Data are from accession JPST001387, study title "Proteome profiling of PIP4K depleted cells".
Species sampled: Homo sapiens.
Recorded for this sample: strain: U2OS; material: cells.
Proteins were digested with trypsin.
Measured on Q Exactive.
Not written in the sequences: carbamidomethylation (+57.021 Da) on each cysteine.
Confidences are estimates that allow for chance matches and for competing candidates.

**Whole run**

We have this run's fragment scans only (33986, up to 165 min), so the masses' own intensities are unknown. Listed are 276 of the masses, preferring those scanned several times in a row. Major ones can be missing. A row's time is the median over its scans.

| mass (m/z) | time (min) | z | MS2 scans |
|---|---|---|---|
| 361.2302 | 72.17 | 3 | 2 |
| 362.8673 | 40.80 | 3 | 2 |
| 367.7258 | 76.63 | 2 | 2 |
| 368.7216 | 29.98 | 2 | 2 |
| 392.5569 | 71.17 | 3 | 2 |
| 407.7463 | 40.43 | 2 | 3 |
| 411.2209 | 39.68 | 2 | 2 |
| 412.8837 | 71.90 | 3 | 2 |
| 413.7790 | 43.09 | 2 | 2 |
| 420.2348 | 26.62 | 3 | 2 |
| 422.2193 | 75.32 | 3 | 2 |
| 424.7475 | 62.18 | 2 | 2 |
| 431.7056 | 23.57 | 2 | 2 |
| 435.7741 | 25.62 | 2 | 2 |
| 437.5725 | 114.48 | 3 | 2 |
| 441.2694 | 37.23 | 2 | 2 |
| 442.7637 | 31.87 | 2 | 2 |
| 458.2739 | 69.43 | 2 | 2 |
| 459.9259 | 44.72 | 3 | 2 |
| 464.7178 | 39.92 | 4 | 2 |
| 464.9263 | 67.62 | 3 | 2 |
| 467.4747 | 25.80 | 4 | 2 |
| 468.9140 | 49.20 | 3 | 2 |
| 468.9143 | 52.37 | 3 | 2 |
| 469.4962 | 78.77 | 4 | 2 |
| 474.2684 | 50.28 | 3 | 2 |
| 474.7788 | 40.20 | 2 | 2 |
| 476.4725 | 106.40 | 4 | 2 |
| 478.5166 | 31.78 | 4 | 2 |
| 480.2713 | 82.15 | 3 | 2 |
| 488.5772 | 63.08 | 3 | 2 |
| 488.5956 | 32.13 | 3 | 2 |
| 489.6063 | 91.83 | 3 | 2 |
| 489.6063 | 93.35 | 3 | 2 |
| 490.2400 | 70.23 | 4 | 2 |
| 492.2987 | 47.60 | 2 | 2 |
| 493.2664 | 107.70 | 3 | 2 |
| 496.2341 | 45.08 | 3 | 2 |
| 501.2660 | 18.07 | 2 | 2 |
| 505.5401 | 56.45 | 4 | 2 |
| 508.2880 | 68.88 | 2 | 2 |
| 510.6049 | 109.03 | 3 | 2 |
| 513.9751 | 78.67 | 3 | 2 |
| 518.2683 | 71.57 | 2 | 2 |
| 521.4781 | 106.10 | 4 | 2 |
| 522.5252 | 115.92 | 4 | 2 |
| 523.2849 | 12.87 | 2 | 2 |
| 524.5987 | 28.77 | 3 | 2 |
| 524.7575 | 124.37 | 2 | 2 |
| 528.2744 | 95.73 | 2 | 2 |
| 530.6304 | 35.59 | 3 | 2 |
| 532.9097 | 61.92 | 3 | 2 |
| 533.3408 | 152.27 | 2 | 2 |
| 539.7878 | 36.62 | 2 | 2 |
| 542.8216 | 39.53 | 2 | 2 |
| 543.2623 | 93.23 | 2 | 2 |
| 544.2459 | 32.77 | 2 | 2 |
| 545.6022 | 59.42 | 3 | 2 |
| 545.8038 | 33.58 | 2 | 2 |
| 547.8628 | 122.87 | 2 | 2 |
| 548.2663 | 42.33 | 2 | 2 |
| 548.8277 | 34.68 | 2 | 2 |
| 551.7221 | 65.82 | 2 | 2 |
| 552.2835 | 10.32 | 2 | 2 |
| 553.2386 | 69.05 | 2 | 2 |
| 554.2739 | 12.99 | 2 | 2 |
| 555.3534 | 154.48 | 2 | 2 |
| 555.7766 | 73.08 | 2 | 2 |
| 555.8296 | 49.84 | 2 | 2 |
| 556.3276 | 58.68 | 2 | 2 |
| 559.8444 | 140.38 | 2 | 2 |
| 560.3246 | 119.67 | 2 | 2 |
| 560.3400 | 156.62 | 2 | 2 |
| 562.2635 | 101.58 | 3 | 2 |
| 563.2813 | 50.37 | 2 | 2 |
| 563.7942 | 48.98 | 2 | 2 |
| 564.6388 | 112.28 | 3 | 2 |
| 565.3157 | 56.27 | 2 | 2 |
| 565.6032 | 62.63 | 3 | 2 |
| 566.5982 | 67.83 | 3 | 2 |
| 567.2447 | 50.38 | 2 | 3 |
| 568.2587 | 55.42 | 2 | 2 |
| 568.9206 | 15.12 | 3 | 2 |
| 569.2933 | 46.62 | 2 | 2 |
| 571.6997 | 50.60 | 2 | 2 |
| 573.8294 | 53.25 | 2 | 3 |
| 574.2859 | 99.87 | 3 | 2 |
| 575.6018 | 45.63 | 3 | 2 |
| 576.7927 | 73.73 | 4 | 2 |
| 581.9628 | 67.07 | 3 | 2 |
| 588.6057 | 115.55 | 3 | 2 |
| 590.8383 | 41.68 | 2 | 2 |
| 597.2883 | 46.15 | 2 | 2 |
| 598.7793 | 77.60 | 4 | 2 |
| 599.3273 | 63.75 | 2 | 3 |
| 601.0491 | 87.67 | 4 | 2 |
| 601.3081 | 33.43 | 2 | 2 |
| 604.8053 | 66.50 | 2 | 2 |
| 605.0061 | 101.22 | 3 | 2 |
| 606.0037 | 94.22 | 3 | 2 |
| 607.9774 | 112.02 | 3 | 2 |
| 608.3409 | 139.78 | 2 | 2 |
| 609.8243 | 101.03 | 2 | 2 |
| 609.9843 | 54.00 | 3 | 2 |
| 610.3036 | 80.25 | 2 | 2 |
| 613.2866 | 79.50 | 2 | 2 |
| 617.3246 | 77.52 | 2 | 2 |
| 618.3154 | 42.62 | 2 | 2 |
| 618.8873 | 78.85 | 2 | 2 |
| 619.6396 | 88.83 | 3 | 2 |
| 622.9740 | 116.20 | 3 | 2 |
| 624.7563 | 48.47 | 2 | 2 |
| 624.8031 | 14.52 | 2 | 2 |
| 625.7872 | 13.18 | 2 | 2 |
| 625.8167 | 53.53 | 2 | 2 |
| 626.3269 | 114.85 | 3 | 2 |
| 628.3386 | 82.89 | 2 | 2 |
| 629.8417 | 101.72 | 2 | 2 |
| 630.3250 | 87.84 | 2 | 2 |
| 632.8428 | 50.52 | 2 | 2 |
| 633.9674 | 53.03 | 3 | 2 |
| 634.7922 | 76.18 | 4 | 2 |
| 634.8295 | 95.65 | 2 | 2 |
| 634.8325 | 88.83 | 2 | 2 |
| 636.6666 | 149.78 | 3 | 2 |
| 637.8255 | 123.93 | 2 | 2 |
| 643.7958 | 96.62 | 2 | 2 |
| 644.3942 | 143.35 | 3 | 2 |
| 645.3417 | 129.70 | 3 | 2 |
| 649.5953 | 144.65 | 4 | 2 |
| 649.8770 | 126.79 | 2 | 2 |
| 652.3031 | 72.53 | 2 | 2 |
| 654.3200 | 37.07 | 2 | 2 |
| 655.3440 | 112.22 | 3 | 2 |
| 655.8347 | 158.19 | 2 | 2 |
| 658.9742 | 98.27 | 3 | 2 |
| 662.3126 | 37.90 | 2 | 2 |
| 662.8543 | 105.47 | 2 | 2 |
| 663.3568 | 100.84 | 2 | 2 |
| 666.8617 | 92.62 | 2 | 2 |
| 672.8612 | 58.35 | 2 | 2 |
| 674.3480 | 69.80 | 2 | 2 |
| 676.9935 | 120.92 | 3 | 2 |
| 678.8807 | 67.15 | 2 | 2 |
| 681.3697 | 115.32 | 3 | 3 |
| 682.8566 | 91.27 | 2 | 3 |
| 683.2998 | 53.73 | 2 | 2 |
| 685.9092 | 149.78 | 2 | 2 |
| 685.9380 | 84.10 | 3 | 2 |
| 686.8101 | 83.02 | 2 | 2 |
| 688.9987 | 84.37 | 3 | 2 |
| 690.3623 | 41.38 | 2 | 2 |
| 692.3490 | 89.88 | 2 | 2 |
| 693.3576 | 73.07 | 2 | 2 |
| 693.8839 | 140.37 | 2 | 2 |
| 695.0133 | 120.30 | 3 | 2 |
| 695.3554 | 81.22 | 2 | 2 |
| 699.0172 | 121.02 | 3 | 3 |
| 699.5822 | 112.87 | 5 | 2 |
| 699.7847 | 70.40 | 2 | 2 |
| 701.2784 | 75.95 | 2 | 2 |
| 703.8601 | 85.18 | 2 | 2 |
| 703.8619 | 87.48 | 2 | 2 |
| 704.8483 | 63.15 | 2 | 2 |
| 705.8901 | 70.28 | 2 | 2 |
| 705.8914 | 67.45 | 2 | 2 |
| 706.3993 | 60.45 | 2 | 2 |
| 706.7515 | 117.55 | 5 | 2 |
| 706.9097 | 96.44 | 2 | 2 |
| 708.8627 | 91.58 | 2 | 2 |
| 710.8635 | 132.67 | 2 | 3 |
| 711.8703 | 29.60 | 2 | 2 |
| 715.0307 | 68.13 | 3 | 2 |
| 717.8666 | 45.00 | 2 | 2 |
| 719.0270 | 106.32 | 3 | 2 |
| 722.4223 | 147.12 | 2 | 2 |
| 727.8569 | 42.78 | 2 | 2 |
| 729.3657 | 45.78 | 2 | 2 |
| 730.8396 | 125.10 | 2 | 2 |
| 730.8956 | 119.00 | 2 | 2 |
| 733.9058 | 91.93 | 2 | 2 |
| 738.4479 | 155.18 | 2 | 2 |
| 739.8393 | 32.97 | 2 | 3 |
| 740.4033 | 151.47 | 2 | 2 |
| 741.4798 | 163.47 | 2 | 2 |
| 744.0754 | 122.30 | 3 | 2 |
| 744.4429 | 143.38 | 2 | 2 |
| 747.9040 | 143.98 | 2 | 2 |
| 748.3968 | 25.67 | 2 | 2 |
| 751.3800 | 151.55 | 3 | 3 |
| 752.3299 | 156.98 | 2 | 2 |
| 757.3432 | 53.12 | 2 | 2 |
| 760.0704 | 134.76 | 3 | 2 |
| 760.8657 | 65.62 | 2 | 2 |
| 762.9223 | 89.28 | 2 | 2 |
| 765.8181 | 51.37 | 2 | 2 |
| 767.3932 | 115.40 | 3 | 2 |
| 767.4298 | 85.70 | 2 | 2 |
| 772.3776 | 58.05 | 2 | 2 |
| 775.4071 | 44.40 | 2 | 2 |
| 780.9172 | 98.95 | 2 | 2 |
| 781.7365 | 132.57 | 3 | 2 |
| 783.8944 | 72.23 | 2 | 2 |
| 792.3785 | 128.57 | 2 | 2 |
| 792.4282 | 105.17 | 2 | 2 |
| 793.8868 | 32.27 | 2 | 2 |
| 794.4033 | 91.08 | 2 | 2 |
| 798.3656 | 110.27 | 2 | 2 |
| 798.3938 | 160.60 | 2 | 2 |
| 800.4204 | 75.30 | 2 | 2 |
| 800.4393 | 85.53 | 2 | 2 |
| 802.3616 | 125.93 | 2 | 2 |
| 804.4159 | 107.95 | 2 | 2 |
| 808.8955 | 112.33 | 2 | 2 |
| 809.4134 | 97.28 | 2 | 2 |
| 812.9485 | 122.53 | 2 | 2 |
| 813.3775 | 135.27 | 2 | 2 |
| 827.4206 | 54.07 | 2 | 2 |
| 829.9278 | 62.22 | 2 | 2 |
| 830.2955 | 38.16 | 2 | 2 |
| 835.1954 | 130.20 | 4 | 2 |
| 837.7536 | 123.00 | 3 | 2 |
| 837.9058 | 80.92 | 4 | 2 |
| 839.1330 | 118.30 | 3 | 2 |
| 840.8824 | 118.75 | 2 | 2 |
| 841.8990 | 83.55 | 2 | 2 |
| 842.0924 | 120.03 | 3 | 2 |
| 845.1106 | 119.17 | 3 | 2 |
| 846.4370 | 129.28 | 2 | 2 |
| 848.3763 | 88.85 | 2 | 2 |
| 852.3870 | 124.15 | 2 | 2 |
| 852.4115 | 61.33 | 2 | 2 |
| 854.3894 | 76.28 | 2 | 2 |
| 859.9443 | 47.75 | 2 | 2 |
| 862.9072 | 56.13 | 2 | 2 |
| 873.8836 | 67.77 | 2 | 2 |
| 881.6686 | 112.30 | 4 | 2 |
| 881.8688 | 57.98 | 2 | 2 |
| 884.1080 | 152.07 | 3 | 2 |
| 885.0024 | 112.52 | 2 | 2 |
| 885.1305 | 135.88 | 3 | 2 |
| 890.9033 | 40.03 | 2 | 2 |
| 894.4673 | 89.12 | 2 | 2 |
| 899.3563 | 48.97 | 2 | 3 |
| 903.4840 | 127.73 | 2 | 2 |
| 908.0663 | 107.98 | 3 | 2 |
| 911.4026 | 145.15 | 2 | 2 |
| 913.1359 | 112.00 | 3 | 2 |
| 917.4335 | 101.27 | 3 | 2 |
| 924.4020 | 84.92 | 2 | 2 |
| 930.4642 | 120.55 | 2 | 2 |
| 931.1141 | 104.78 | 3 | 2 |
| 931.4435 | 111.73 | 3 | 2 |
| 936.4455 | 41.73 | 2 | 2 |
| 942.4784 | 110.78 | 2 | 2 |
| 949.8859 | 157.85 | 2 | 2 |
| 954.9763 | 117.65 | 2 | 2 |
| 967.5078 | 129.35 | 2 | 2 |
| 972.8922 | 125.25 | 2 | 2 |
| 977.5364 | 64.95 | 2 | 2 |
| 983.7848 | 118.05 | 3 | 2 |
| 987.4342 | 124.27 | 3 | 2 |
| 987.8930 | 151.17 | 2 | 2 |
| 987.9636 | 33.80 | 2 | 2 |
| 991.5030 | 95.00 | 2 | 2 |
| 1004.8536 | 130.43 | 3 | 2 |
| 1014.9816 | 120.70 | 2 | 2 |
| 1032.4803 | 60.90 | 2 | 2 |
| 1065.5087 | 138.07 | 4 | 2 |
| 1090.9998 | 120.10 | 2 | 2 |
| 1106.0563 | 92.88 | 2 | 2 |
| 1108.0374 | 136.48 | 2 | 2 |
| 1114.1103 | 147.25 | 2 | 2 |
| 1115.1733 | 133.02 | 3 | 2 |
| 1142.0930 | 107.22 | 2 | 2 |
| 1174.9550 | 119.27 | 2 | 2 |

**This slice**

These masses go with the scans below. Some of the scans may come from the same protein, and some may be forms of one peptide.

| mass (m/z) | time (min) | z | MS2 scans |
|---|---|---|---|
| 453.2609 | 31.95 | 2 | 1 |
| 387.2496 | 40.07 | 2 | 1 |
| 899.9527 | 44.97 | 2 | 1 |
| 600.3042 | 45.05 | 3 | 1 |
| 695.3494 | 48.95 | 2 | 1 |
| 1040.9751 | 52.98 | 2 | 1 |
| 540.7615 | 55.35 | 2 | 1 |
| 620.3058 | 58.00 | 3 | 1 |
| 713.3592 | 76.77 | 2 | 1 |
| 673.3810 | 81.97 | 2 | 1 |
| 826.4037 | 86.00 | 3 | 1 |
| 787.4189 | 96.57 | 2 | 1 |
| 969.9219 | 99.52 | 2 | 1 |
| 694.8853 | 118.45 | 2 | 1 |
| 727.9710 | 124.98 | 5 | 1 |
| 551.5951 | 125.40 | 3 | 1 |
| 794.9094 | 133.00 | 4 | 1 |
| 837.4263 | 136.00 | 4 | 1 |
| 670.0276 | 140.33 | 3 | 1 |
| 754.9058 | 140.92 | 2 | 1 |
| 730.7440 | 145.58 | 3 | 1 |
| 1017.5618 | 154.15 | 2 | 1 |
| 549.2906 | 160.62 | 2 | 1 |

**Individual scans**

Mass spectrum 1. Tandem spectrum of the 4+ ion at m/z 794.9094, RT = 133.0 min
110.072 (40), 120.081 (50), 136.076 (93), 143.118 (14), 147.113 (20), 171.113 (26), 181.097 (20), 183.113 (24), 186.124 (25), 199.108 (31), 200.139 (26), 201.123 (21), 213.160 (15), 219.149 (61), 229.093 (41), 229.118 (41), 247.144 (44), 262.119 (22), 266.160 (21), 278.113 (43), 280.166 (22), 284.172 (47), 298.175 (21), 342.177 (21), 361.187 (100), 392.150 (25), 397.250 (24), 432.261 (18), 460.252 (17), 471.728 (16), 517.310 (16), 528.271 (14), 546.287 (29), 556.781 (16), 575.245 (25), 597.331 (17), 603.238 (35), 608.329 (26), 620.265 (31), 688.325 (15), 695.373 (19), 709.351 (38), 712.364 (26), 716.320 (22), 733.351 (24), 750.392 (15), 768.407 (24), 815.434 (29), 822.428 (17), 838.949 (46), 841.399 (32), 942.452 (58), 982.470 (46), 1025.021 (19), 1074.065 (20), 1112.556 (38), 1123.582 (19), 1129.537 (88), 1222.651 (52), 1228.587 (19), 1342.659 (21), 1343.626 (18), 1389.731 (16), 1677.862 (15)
Ranked matches: {"LDYNNIPTVVFSHPPIGTVGLTEDEAIHK": "99%"}
Protein: Glutathione reductase, mitochondrial (GSR, P00390)
Peak identities: 110.072 = Imm-H, 120.081 = Imm-F, 136.076 = Imm-Y, 143.118 = internal IG-CO, 147.113 = y1, 171.113 = internal IG, 181.097 = internal PT-H2O, 199.108 = internal PT, 201.123 = a2, 219.149 = internal VF-CO, 229.093 = internal NN, 229.118 = b2, 247.144 = internal VF, 266.160 = y2-H2O, 278.113 = internal YN, 280.166 = internal PTV-H2O, 284.172 = y2, 298.175 = internal PTV, 342.177 = internal NNI, 397.250 = y3, 471.728 = y8++, 528.271 = y9++, 556.781 = y10++, 597.331 = y5, 603.238 = b5-NH3, 620.265 = b5, 712.364 = y6, 716.320 = b6-NH3, 733.351 = b6, 815.434 = y23+++, 838.949 = y16++, 841.399 = y7, 942.452 = y8, 1074.065 = y20++, 1112.556 = y10, 1123.582 = y21++, 1222.651 = y23++

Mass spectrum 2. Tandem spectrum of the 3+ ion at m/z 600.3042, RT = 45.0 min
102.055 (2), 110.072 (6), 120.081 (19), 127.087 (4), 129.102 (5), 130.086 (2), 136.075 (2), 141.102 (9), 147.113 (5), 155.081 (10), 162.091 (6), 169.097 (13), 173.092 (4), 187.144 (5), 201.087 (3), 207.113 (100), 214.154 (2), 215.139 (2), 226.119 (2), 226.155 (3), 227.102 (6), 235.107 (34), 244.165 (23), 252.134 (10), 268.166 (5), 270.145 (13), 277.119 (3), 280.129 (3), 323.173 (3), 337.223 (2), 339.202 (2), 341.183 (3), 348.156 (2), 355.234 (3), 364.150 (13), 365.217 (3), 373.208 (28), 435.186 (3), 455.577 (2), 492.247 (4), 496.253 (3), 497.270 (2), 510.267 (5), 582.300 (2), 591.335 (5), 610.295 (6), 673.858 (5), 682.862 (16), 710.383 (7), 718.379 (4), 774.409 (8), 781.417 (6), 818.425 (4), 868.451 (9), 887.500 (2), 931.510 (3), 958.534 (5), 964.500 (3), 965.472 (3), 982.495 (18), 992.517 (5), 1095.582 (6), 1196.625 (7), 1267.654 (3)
Ranked matches: {"SFEAPATINSASLHPEK": "98%"}
Protein: Serine-threonine kinase receptor-associated protein (STRAP, Q9Y3F4)
Peak identities: 102.055 = Imm-E, 110.072 = Imm-H, 120.081 = Imm-F, 129.102 = y1-H2O, 130.086 = y1-NH3, 141.102 = internal AP-CO, 147.113 = y1, 155.081 = internal AT-H2O, 169.097 = internal AP, 173.092 = internal AT, 187.144 = internal TI-CO, 201.087 = internal EA, 207.113 = a2, 215.139 = internal TI, 227.102 = internal PE, 235.107 = b2, 252.134 = internal PAT-H2O, 270.145 = internal PAT, 277.119 = internal FE, 341.183 = internal APAT, 348.156 = internal FEA, 364.150 = b3, 373.208 = y3, 435.186 = b4, 497.270 = internal PATIN, 510.267 = y4, 673.858 = y13-H2O++, 682.862 = y13++, 710.383 = y6, 718.379 = y14++, 781.417 = y7, 868.451 = y8, 965.472 = y9-NH3, 982.495 = y9, 1095.582 = y10, 1196.625 = y11, 1267.654 = y12

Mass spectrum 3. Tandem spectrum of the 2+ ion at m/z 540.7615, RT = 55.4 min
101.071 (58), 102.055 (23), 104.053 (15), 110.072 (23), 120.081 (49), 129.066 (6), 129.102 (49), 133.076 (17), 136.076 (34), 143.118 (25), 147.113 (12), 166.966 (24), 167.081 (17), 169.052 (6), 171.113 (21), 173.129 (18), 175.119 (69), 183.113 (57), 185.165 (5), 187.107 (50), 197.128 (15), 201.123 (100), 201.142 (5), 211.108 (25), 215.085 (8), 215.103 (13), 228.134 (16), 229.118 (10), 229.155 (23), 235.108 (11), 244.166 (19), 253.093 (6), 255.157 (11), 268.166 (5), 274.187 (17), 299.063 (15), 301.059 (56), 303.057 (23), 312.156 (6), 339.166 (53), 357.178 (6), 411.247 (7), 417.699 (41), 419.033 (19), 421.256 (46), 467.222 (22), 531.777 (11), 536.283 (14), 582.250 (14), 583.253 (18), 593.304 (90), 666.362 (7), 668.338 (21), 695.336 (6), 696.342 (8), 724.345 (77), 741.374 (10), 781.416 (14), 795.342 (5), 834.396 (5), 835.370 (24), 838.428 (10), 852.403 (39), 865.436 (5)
Ranked matches: {"EVQMGDFVR": "99%"}
Protein: Peptidyl-prolyl cis-trans isomerase FKBP10 (FKBP10, Q96AY3)
Peak identities: 101.071 = Imm-Q, 102.055 = a1, 104.053 = Imm-M, 120.081 = Imm-F, 175.119 = y1, 201.123 = a2, 211.108 = b2-H2O, 228.134 = internal VQ, 229.118 = b2, 274.187 = y2, 339.166 = b3-H2O, 357.178 = b3, 417.699 = y7-H2O++, 421.256 = y3, 536.283 = y4, 593.304 = y5, 724.345 = y6, 834.396 = y7-H2O, 835.370 = y7-NH3, 852.403 = y7

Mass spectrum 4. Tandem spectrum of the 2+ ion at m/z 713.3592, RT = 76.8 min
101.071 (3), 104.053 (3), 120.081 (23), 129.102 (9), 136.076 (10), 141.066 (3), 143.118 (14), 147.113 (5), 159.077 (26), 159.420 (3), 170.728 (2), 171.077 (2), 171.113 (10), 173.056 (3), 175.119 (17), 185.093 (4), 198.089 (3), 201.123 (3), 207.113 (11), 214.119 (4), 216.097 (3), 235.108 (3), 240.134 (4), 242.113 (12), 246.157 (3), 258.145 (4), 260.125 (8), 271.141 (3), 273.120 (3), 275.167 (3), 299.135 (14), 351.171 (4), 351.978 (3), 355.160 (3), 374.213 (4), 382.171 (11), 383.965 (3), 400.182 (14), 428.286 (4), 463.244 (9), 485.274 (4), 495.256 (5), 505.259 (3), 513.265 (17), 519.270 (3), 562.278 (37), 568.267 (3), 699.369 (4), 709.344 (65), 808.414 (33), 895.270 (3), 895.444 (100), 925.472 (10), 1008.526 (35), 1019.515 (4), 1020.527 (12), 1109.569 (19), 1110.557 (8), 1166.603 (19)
Ranked matches: {"TGTGTLSVFGMQAR": "99%"}
Protein: Thymidylate synthase (TYMS, P04818)
Peak identities: 101.071 = Imm-Q, 104.053 = Imm-M, 120.081 = Imm-F, 141.066 = b2-H2O, 159.077 = b2, 175.119 = y1, 198.089 = internal GTG-H2O, 201.123 = internal LS, 216.097 = internal GTG, 242.113 = b3-H2O, 246.157 = y2, 260.125 = b3, 299.135 = b4-H2O, 374.213 = y3, 400.182 = b5-H2O, 505.259 = y4, 513.265 = b6-H2O, 562.278 = y5, 699.369 = b8-H2O, 709.344 = y6, 808.414 = y7, 895.444 = y8, 1008.526 = y9, 1109.569 = y10, 1166.603 = y11

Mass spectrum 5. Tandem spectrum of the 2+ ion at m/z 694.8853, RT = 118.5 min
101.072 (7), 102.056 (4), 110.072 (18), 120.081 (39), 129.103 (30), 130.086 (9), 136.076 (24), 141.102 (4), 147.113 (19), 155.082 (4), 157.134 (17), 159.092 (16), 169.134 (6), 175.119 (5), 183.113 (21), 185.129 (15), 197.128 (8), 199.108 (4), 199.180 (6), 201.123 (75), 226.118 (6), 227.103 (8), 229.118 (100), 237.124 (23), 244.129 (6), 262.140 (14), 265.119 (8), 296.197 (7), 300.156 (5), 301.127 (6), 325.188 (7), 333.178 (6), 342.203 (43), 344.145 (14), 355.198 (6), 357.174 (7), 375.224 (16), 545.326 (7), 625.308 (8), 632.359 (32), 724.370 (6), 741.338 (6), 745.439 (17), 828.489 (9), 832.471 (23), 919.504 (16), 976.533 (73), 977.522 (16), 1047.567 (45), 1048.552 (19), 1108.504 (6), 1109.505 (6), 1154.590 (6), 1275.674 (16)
Ranked matches: {"IDLAGSSLSGILDK": "99%"}
Protein: SH3 domain-containing kinase-binding protein 1 (SH3KBP1, Q96B97)
Peak identities: 129.103 = y1-H2O, 130.086 = y1-NH3, 147.113 = y1, 157.134 = internal LA-CO, 185.129 = internal LA, 201.123 = a2, 229.118 = b2, 244.129 = y2-H2O, 262.140 = y2, 300.156 = internal DLA, 342.203 = b3, 357.174 = internal DLAG, 375.224 = y3, 545.326 = y5, 632.359 = y6, 745.439 = y7, 832.471 = y8, 919.504 = y9, 976.533 = y10, 1047.567 = y11, 1275.674 = y13

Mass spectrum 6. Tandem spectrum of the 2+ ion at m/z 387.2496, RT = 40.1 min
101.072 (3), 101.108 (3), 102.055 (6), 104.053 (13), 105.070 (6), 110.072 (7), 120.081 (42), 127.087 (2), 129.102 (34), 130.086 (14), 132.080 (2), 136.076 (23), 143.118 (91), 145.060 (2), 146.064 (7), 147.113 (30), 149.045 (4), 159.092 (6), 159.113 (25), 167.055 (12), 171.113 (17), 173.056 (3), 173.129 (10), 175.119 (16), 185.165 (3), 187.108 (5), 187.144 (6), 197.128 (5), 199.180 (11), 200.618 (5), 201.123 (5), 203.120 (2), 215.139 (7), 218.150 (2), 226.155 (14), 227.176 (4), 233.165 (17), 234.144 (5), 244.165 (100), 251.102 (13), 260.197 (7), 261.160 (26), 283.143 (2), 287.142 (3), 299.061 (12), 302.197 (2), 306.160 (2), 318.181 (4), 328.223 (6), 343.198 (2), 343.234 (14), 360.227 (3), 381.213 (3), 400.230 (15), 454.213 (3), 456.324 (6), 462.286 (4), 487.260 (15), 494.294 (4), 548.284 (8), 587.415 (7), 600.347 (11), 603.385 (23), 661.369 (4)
Ranked matches: {"AVFLVPK": "98%"}
Protein: Rab3 GTPase-activating protein non-catalytic subunit (RAB3GAP2, Q9H2M9)
Peak identities: 101.108 = Imm-K, 120.081 = Imm-F, 129.102 = y1-H2O, 130.086 = y1-NH3, 143.118 = a2, 147.113 = y1, 171.113 = b2, 197.128 = internal VP, 226.155 = y2-H2O, 233.165 = internal FL-CO, 244.165 = y2, 261.160 = internal FL, 302.197 = y5++, 318.181 = b3, 343.234 = y3, 360.227 = internal VFL, 603.385 = y5

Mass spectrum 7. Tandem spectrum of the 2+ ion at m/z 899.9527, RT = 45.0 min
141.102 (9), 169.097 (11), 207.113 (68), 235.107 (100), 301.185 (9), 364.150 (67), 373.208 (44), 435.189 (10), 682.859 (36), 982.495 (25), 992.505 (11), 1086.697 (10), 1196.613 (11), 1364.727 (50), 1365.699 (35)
Same neutral mass as scan 2, at another charge and at about the same time. The peaks in common include scan 2's b2, b3, b4, y3, y9, y11 and y13++.
Ranked matches: {"SFEAPATINSASLHPEK": "90%"}
Protein: Serine-threonine kinase receptor-associated protein (STRAP, Q9Y3F4)
Peak identities: 141.102 = internal AP-CO, 169.097 = internal AP, 207.113 = a2, 235.107 = b2, 364.150 = b3, 373.208 = y3, 435.189 = b4, 682.859 = y13++, 982.495 = y9, 1196.613 = y11, 1364.727 = y13

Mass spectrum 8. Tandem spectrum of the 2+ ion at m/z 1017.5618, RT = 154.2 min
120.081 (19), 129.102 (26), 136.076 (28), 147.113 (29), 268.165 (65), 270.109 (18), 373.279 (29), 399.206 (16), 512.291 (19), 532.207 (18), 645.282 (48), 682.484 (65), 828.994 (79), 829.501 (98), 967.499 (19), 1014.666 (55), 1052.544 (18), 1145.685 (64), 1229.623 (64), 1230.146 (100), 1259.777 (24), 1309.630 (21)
Ranked matches: {"FDDPGLMLMGFKPLVLLK": "90%"}
Protein: X-ray repair cross-complementing protein 6 (XRCC6, P12956)
Peak identities: 120.081 = Imm-F, 129.102 = y1-H2O, 147.113 = y1, 268.165 = internal PGL, 270.109 = internal DPG, 373.279 = y3, 399.206 = internal PGLM, 512.291 = internal PGLML, 532.207 = b5, 645.282 = b6, 682.484 = y6, 828.994 = y15++, 829.501 = y15++ isotope, 1014.666 = y9

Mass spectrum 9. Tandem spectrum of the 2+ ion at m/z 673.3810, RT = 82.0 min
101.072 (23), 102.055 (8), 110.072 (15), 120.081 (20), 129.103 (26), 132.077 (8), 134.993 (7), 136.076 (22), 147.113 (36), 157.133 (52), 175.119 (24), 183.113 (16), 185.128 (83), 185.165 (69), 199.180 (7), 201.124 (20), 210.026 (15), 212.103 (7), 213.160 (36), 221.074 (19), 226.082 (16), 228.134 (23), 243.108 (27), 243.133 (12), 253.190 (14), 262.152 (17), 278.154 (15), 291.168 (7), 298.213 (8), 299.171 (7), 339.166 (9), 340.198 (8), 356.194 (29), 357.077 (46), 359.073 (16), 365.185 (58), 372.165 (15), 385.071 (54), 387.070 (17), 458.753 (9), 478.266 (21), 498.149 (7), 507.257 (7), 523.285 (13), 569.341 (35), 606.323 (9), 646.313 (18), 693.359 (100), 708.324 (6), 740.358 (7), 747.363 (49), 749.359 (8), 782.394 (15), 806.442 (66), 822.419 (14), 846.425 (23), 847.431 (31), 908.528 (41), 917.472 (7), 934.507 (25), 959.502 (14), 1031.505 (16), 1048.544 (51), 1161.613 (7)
Ranked matches: {"LALNQISQISMK": "99%"}
Protein: Ribosome-recycling factor, mitochondrial (MRRF, Q96E11)
Peak identities: 101.072 = Imm-Q, 129.103 = y1-H2O, 147.113 = y1, 157.133 = a2, 185.128 = b2, 278.154 = y2, 298.213 = b3, 299.171 = internal ALN, 356.194 = internal LNQ, 365.185 = y3, 458.753 = y8-H2O++, 478.266 = y4, 523.285 = b5-NH3, 606.323 = y5, 693.359 = y6, 806.442 = y7, 917.472 = y8-NH3, 934.507 = y8, 1048.544 = y9

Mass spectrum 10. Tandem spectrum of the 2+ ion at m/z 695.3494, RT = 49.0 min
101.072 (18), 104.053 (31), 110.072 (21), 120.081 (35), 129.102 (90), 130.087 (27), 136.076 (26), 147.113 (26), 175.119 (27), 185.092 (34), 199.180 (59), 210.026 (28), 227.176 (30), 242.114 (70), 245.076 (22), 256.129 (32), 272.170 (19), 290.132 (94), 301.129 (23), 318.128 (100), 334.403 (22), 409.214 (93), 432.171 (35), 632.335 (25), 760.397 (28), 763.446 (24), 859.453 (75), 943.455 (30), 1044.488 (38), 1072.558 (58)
Ranked matches: {"MWNVVQSNNGIK": "99%"}
Protein: DDB1- and CUL4-associated factor 1 (DCAF1, Q9Y4B6)
Peak identities: 101.072 = Imm-Q, 104.053 = Imm-M, 129.102 = y1-H2O, 130.087 = y1-NH3, 147.113 = y1, 290.132 = a2, 301.129 = internal WN, 318.128 = b2, 432.171 = b3, 632.335 = y6, 760.397 = y7, 859.453 = y8, 1072.558 = y10

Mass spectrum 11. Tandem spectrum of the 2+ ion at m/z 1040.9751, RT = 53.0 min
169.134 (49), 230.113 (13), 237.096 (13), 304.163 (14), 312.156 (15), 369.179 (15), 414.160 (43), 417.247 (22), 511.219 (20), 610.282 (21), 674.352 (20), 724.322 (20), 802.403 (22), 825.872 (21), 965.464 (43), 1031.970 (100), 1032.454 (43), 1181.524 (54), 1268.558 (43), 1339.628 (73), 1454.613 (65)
Ranked matches: {"QTSGGPVDASSEYQQELER": "99%"}
Protein: ATP synthase peripheral stalk subunit F6, mitochondrial (ATP5PF, P18859)
Peak identities: 230.113 = b2, 304.163 = y2, 312.156 = internal PVD, 414.160 = b5-NH3, 417.247 = y3, 511.219 = b6-NH3, 610.282 = b7-NH3, 674.352 = y5, 724.322 = b8-H2O, 802.403 = y6, 825.872 = y14++, 965.464 = y7, 1031.970 = precursor-H2O++, 1032.454 = precursor-NH3++, 1181.524 = y9, 1268.558 = y10, 1339.628 = y11, 1454.613 = y12

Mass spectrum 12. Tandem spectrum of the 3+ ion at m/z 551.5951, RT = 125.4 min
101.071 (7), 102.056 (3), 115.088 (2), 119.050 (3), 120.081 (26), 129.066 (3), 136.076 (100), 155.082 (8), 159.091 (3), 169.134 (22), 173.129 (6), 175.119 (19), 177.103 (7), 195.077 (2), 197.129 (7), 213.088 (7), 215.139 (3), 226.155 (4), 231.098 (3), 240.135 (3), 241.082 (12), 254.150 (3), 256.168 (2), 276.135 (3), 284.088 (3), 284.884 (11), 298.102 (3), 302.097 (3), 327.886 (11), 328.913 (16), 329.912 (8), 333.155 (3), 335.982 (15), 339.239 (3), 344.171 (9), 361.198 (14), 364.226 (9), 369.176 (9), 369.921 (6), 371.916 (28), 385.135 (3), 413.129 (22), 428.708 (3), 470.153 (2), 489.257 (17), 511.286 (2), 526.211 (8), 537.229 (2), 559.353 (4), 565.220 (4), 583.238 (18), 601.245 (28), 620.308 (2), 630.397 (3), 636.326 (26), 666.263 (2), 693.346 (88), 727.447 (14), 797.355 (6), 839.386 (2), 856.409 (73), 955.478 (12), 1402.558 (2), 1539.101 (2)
Ranked matches: {"EEGDLGPVYGFQWR": "99%"}
Protein: Thymidylate synthase (TYMS, P04818)
Peak identities: 101.071 = Imm-Q, 102.056 = a1, 120.081 = Imm-F, 136.076 = Imm-Y, 155.082 = internal GP, 159.091 = Imm-W, 169.134 = internal PV-CO, 175.119 = y1, 197.129 = internal PV, 231.098 = a2, 241.082 = b2-H2O, 254.150 = internal GPV, 276.135 = internal FQ, 284.088 = internal EGD-H2O, 298.102 = b3-H2O, 302.097 = internal EGD, 333.155 = internal GFQ, 344.171 = y2-NH3, 361.198 = y2, 413.129 = b4-H2O, 428.708 = y6++, 489.257 = y3, 526.211 = b5-H2O, 583.238 = b6-H2O, 601.245 = b6, 636.326 = y4, 693.346 = y5, 839.386 = y6-NH3, 856.409 = y6, 955.478 = y7

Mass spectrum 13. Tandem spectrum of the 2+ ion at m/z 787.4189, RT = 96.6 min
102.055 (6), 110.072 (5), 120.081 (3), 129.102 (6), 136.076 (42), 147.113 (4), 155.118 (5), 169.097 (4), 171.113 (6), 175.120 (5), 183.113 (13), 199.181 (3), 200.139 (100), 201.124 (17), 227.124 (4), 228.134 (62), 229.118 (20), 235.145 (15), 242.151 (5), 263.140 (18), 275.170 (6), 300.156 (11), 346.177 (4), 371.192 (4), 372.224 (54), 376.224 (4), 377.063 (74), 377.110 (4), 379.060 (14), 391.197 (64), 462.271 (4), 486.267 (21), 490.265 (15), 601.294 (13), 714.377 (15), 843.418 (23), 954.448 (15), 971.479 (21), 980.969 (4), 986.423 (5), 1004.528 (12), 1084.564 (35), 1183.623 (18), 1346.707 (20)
Ranked matches: {"NIYVLQELDNPGAK": "90%"}
Protein: X-ray repair cross-complementing protein 6 (XRCC6, P12956)
Peak identities: 102.055 = Imm-E, 129.102 = y1-H2O, 136.076 = Imm-Y, 147.113 = y1, 200.139 = a2, 201.124 = y2-NH3, 228.134 = b2, 229.118 = internal LD, 235.145 = internal YV-CO, 242.151 = internal LQ, 263.140 = internal YV, 275.170 = y3, 371.192 = internal LQE, 372.224 = y4, 376.224 = internal IYV, 391.197 = b3, 462.271 = a4, 486.267 = y5, 490.265 = b4, 601.294 = y6, 714.377 = y7, 843.418 = y8, 954.448 = y9-NH3, 971.479 = y9, 1084.564 = y10, 1183.623 = y11, 1346.707 = y12

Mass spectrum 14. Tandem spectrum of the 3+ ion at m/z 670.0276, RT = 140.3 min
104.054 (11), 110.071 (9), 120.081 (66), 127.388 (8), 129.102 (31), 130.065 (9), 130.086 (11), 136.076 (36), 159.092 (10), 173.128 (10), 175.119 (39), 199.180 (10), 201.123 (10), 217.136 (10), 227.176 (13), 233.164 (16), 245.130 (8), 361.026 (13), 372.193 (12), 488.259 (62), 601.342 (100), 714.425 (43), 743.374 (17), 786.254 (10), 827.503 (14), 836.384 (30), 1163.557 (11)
Ranked matches: {"DKYMANLPFTLILANQR": "90%"}
Protein: Rho GTPase-activating protein 5 (ARHGAP5, Q13017)
Peak identities: 104.054 = Imm-M, 120.081 = Imm-F, 136.076 = Imm-Y, 175.119 = y1, 199.180 = internal LI-CO, 217.136 = internal PF-CO, 227.176 = internal LI, 245.130 = internal PF, 488.259 = y4, 601.342 = y5, 714.425 = y6, 827.503 = y7, 836.384 = b7, 1163.557 = b10-H2O

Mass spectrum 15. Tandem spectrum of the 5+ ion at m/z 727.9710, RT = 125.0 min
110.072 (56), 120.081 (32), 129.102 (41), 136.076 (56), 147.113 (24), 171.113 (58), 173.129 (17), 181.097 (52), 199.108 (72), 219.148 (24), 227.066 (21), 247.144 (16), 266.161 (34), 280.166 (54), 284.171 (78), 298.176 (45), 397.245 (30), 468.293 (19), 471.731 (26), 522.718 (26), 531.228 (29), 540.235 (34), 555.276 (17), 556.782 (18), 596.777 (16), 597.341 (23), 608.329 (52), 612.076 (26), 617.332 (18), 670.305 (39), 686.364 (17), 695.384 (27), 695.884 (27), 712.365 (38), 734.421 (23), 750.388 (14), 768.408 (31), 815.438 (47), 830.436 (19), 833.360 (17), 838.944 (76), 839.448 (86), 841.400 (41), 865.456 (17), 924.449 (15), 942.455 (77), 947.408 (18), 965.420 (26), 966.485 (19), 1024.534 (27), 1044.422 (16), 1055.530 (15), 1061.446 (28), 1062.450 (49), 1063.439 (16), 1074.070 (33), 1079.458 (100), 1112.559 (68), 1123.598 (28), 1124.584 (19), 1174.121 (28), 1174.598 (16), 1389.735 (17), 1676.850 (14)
Compared with scan 1, this peptide measures about 459.21 Da heavier. The peaks in common include scan 1's y8, y8++, y10, y10++, y16++, y20++, y21++ and y23+++. Shifted by that mass: that scan's b5 to 1079.458 (b9 here).
Ranked matches: {"EDSKLDYNNIPTVVFSHPPIGTVGLTEDEAIHK": "99%"}
Protein: Glutathione reductase, mitochondrial (GSR, P00390)
Peak identities: 110.072 = Imm-H, 120.081 = Imm-F, 129.102 = y1-H2O, 136.076 = Imm-Y, 147.113 = y1, 171.113 = internal IG, 181.097 = internal PT-H2O, 199.108 = internal PT, 219.148 = internal VF-CO, 227.066 = b2-H2O, 247.144 = internal VF, 266.161 = y2-H2O, 280.166 = internal PTV-H2O, 284.171 = y2, 298.176 = internal PTV, 397.245 = internal PTVV, 468.293 = y4, 471.731 = y8++, 531.228 = b9-H2O++, 540.235 = b9++, 555.276 = b5-H2O, 556.782 = y10++, 596.777 = b10++, 597.341 = y5, 670.305 = b6-H2O, 712.365 = y6, 815.438 = y23+++, 830.436 = y16-NH3++, 833.360 = b7-H2O, 838.944 = y16++, 839.448 = y16++ isotope, 841.400 = y7, 924.449 = y8-H2O, 942.455 = y8, 947.408 = b8-H2O, 965.420 = b8, 1024.534 = y19++, 1055.530 = y9, 1061.446 = b9-H2O, 1062.450 = b9-NH3, 1074.070 = y20++, 1079.458 = b9, 1112.559 = y10, 1123.598 = y21++, 1174.121 = y22++, 1676.850 = b31++

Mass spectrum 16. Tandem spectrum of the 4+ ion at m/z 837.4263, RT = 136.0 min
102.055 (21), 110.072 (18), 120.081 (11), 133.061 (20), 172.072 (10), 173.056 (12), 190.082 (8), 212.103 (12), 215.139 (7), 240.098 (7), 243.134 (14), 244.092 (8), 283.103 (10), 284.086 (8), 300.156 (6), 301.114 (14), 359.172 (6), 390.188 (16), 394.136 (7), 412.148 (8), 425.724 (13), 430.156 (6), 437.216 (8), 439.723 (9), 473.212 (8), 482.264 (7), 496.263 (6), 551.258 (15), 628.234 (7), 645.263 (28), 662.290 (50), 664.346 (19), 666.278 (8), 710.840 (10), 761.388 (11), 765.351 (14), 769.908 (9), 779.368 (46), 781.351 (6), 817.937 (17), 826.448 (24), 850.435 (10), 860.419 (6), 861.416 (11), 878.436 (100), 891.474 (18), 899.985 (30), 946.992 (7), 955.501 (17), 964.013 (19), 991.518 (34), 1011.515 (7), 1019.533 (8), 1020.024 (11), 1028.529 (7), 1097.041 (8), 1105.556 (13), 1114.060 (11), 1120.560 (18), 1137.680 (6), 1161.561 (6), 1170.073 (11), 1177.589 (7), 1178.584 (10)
Ranked matches: no confident match

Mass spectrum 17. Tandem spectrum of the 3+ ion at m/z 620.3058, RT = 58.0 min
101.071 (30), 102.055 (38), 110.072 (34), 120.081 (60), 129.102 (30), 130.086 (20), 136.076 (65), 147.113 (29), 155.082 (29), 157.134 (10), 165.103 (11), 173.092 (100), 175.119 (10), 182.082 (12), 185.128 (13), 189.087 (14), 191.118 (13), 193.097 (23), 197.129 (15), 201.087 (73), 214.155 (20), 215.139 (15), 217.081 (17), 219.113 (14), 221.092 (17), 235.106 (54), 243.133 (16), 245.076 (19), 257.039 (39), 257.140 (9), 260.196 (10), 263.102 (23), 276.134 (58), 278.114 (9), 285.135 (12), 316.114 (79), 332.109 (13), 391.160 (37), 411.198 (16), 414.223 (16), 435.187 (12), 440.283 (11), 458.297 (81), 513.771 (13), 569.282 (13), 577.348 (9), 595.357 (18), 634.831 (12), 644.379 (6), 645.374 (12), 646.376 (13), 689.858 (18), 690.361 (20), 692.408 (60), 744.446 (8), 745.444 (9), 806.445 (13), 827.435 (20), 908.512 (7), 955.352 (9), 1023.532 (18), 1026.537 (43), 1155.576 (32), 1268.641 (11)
Ranked matches: {"AEDFQIEGYNPHPTIK": "99%"}
Protein: Thymidylate synthase (TYMS, P04818)
Peak identities: 101.071 = Imm-Q, 102.055 = Imm-E, 110.072 = Imm-H, 120.081 = Imm-F, 129.102 = y1-H2O, 130.086 = y1-NH3, 136.076 = Imm-Y, 147.113 = y1, 173.092 = a2, 193.097 = internal GY-CO, 197.129 = internal TI-H2O, 201.087 = b2, 215.139 = internal TI, 217.081 = internal ED-CO, 221.092 = internal GY, 235.106 = internal DF-CO, 243.133 = internal IE, 245.076 = internal ED, 260.196 = y2, 263.102 = internal DF, 276.134 = internal FQ, 278.114 = internal YN, 316.114 = b3, 391.160 = internal DFQ, 440.283 = y4-H2O, 458.297 = y4, 513.771 = y9++, 569.282 = y10-H2O++, 577.348 = y5-H2O, 595.357 = y5, 634.831 = y11++, 689.858 = y12-H2O++, 690.361 = y12-H2O++ isotope, 692.408 = y6, 806.445 = y7, 1026.537 = y9, 1155.576 = y10

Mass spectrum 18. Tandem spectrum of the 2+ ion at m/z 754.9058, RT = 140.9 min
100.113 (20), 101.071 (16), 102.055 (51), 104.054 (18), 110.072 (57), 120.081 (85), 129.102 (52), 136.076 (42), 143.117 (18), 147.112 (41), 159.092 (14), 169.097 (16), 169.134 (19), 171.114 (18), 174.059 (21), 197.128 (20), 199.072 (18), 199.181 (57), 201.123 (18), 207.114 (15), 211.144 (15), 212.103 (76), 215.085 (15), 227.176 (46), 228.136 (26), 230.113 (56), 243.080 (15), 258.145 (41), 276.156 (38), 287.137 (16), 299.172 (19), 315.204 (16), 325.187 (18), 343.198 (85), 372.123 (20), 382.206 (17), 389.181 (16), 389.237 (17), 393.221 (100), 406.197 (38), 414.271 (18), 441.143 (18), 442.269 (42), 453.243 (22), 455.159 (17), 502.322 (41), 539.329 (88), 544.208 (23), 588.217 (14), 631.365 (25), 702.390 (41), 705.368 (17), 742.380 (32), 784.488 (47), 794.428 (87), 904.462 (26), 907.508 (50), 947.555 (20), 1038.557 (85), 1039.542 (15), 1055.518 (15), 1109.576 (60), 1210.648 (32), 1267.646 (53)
Ranked matches: {"AGLGTAMLYELIEK": "99%"}
Protein: E3 ubiquitin-protein ligase RNF25 (RNF25, Q96BH1)
Peak identities: 101.071 = a2, 102.055 = Imm-E, 104.054 = Imm-M, 129.102 = y1-H2O, 136.076 = Imm-Y, 147.112 = y1, 212.103 = internal GTA-H2O, 228.136 = internal GLG, 230.113 = internal GTA, 258.145 = y2-H2O, 276.156 = y2, 299.172 = b4, 343.198 = internal LGTA, 382.206 = b5-H2O, 389.237 = y3, 406.197 = internal LYE, 453.243 = b6-H2O, 502.322 = y4, 631.365 = y5, 794.428 = y6, 907.508 = y7, 1038.557 = y8, 1109.576 = y9, 1210.648 = y10, 1267.646 = y11

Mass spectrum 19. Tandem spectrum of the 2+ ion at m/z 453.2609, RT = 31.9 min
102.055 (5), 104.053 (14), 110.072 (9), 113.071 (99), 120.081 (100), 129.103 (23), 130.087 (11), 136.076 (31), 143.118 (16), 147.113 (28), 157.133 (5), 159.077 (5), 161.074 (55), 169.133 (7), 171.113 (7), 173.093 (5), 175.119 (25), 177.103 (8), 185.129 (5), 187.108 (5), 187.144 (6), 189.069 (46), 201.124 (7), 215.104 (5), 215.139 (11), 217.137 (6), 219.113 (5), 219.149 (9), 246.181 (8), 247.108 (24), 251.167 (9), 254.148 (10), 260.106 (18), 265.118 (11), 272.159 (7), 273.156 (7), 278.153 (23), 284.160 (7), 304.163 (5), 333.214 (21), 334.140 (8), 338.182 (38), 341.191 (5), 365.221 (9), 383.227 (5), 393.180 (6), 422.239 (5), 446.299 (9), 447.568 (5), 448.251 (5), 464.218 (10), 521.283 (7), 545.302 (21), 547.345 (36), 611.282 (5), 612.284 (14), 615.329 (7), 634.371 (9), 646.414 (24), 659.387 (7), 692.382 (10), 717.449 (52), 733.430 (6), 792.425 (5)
Ranked matches: {"GMAVTISVK": "99%"}
Protein: Interleukin-18 (IL18, Q14116)
Peak identities: 104.053 = Imm-M, 129.103 = y1-H2O, 130.087 = y1-NH3, 147.113 = y1, 161.074 = a2, 189.069 = b2, 215.139 = y4-NH3++, 246.181 = y2, 254.148 = internal AVT-H2O, 260.106 = b3, 272.159 = internal AVT, 333.214 = y3, 446.299 = y4, 547.345 = y5, 646.414 = y6, 717.449 = y7

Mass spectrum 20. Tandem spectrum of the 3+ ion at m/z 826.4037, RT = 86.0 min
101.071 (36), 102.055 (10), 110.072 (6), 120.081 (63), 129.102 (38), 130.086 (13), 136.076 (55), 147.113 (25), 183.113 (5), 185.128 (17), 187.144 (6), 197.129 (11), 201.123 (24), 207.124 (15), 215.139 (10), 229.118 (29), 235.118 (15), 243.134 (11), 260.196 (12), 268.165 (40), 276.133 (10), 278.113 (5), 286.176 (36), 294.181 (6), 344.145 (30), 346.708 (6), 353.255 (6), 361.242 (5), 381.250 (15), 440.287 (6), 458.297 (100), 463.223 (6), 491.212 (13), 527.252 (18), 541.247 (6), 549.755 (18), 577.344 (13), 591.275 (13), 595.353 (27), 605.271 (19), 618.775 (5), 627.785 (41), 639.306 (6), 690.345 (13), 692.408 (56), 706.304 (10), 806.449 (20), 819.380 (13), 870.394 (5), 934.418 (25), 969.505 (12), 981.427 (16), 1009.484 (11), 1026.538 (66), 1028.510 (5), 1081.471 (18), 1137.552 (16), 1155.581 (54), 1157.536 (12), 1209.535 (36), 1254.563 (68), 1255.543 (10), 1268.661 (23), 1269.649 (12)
Compared with scan 17, the neutral mass is about 618.29 Da heavier. Shared peaks include scan 17's y1, y2, y4, y5, y6, y7, y9 and y10. Shifted by that mass: that scan's b2 to 819.380 (b7 here), b3 to 934.418 (b8 here).
Ranked matches: {"IDDFKAEDFQIEGYNPHPTIK": "99%"}
Protein: Thymidylate synthase (TYMS, P04818)
Peak identities: 101.071 = Imm-Q, 102.055 = Imm-E, 110.072 = Imm-H, 120.081 = Imm-F, 129.102 = y1-H2O, 130.086 = y1-NH3, 136.076 = Imm-Y, 147.113 = y1, 187.144 = internal TI-CO, 197.129 = internal TI-H2O, 201.123 = a2, 207.124 = internal PH-CO, 215.139 = internal TI, 229.118 = b2, 235.118 = internal PH, 243.134 = internal IE, 260.196 = y2, 276.133 = internal FQ, 278.113 = internal YN, 344.145 = b3, 346.708 = y6++, 361.242 = y3, 440.287 = y4-H2O, 458.297 = y4, 491.212 = b4, 541.247 = b9++, 577.344 = y5-H2O, 595.353 = y5, 605.271 = b10++, 690.345 = b6, 692.408 = y6, 806.449 = y7, 819.380 = b7, 934.418 = b8, 969.505 = y8, 1026.538 = y9, 1081.471 = b9, 1137.552 = y10-H2O, 1155.581 = y10, 1157.536 = b20-NH3++, 1209.535 = b10, 1268.661 = y11

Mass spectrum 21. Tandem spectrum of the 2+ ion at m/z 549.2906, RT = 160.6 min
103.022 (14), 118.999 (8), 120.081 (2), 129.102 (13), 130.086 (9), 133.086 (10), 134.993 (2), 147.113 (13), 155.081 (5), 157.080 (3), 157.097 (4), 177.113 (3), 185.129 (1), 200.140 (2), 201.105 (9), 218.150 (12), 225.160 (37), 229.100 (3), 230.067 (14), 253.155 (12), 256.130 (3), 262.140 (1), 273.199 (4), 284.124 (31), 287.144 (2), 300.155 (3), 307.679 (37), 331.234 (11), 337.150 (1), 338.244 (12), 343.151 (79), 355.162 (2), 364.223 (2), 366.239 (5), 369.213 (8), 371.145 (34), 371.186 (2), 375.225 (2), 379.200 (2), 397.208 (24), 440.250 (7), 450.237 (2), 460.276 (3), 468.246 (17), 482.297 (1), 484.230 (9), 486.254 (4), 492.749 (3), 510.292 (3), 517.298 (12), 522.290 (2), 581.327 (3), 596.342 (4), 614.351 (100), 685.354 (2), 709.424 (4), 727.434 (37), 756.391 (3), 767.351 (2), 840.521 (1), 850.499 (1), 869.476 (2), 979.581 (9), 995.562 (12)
Ranked matches: {"HMKSKAHMK": "60%"}
Protein: Transcription factor HIVEP2 (HIVEP2, P31629), if the peptide is right
Peak identities: 129.102 = y1-H2O, 130.086 = y1-NH3, 147.113 = y1, 307.679 = y5++, 369.213 = a3, 379.200 = b3-H2O, 397.208 = b3, 468.246 = y4-H2O, 484.230 = b4, 486.254 = y4, 614.351 = y5

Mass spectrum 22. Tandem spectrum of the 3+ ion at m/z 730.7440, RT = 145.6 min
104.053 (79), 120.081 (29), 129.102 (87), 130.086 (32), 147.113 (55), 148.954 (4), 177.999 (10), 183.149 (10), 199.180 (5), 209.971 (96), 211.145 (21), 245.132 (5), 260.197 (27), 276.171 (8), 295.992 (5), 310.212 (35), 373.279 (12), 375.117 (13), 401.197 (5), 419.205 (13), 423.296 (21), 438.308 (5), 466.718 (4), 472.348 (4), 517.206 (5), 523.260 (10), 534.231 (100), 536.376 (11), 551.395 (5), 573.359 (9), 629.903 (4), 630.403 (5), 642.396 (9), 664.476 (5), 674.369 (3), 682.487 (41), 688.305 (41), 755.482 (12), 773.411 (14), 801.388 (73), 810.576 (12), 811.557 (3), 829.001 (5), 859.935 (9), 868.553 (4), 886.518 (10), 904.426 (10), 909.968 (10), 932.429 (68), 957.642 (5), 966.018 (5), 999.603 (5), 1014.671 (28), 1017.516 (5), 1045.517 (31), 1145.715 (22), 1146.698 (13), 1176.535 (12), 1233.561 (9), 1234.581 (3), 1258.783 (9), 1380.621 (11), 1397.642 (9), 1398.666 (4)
Compared with scan 8, the neutral mass is about 156.10 Da heavier. Shared peaks include that scan's y1, y3, y6, y9 and y15++. Shifted by that mass: scan 8's b5 to 688.305 (b6 here), b6 to 801.388 (b7 here).
Ranked matches: {"RFDDPGLMLMGFKPLVLLK": "99%"}
Protein: X-ray repair cross-complementing protein 6 (XRCC6, P12956)
Peak identities: 104.053 = Imm-M, 120.081 = Imm-F, 129.102 = y1-H2O, 130.086 = y1-NH3, 147.113 = y1, 183.149 = internal PL-CO, 211.145 = internal PL, 245.132 = internal LM, 260.197 = y2, 276.171 = internal FK, 310.212 = internal PLV, 373.279 = y3, 401.197 = b7++, 419.205 = b3, 423.296 = internal PLVL, 438.308 = internal KPLV, 466.718 = b8++, 472.348 = y4, 517.206 = b4-NH3, 523.260 = b9++, 534.231 = b4, 536.376 = internal PLVLL, 573.359 = y10++, 629.903 = y11++, 630.403 = y11++ isotope, 682.487 = y6, 688.305 = b6, 801.388 = b7, 810.576 = y7, 829.001 = y15++, 859.935 = b15++, 886.518 = y16++, 932.429 = b8, 957.642 = y8, 966.018 = b17++, 1014.671 = y9, 1017.516 = a9, 1045.517 = b9, 1145.715 = y10, 1176.535 = b10, 1233.561 = b11, 1258.783 = y11, 1380.621 = b12

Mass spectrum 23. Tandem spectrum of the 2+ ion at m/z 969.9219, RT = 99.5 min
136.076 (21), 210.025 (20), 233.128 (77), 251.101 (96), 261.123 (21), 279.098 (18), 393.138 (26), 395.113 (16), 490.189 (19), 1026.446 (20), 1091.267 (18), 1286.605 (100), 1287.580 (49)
Ranked matches: {"DYNPYPYSDAINTYDK": "90%"}
Protein: CLIP-associating protein 1 (CLASP1, Q7Z460)
Peak identities: 136.076 = Imm-Y, 233.128 = internal PY-CO, 251.101 = a2, 261.123 = internal PY, 279.098 = b2, 393.138 = b3, 490.189 = b4, 1286.605 = y11

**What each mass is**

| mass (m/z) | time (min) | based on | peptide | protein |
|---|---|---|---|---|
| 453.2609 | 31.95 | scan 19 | GMAVTISVK | IL18 |
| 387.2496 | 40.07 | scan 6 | AVFLVPK | RAB3GAP2 |
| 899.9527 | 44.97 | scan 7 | SFEAPATINSASLHPEK | STRAP |
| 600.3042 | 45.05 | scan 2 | SFEAPATINSASLHPEK | STRAP |
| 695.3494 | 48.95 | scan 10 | MWNVVQSNNGIK | DCAF1 |
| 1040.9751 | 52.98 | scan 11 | QTSGGPVDASSEYQQELER | ATP5PF |
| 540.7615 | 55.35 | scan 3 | EVQMGDFVR | FKBP10 |
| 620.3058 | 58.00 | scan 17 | AEDFQIEGYNPHPTIK | TYMS |
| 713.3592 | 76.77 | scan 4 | TGTGTLSVFGMQAR | TYMS |
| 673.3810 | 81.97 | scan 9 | LALNQISQISMK | MRRF |
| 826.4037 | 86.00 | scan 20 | IDDFKAEDFQIEGYNPHPTIK | TYMS |
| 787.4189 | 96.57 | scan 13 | NIYVLQELDNPGAK | XRCC6 |
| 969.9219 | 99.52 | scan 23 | DYNPYPYSDAINTYDK | CLASP1 |
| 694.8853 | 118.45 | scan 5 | IDLAGSSLSGILDK | SH3KBP1 |
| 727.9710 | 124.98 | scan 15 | EDSKLDYNNIPTVVFSHPPIGTVGLTEDEAIHK | GSR |
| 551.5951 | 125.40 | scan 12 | EEGDLGPVYGFQWR | TYMS |
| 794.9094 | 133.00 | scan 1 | LDYNNIPTVVFSHPPIGTVGLTEDEAIHK | GSR |
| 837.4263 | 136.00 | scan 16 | unknown | - |
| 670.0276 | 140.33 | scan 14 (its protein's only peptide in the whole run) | DKYMANLPFTLILANQR | ARHGAP5 (rests on one peptide) |
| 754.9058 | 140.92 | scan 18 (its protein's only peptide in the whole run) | AGLGTAMLYELIEK | RNF25 (rests on one peptide) |
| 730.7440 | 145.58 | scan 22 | RFDDPGLMLMGFKPLVLLK | XRCC6 |
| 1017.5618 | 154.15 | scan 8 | FDDPGLMLMGFKPLVLLK | XRCC6 |
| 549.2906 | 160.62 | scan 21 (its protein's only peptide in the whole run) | HMKSKAHMK (uncertain) | HIVEP2, if the peptide is right (rests on one peptide) |

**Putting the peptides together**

- Scans 1 and 15: 2 peptides of Glutathione reductase, mitochondrial (GSR, P00390). These scans cover residues 402-434 of its 522 residues.
- Scans 4, 12, 17 and 20: 4 peptides of Thymidylate synthase (TYMS, P04818). These scans cover residues 51-64, 127-140 and 288-308 of its 313 residues.
- Scans 8, 13 and 22: 3 peptides of X-ray repair cross-complementing protein 6 (XRCC6, P12956). These scans cover residues 101-114 and 339-357 of its 609 residues.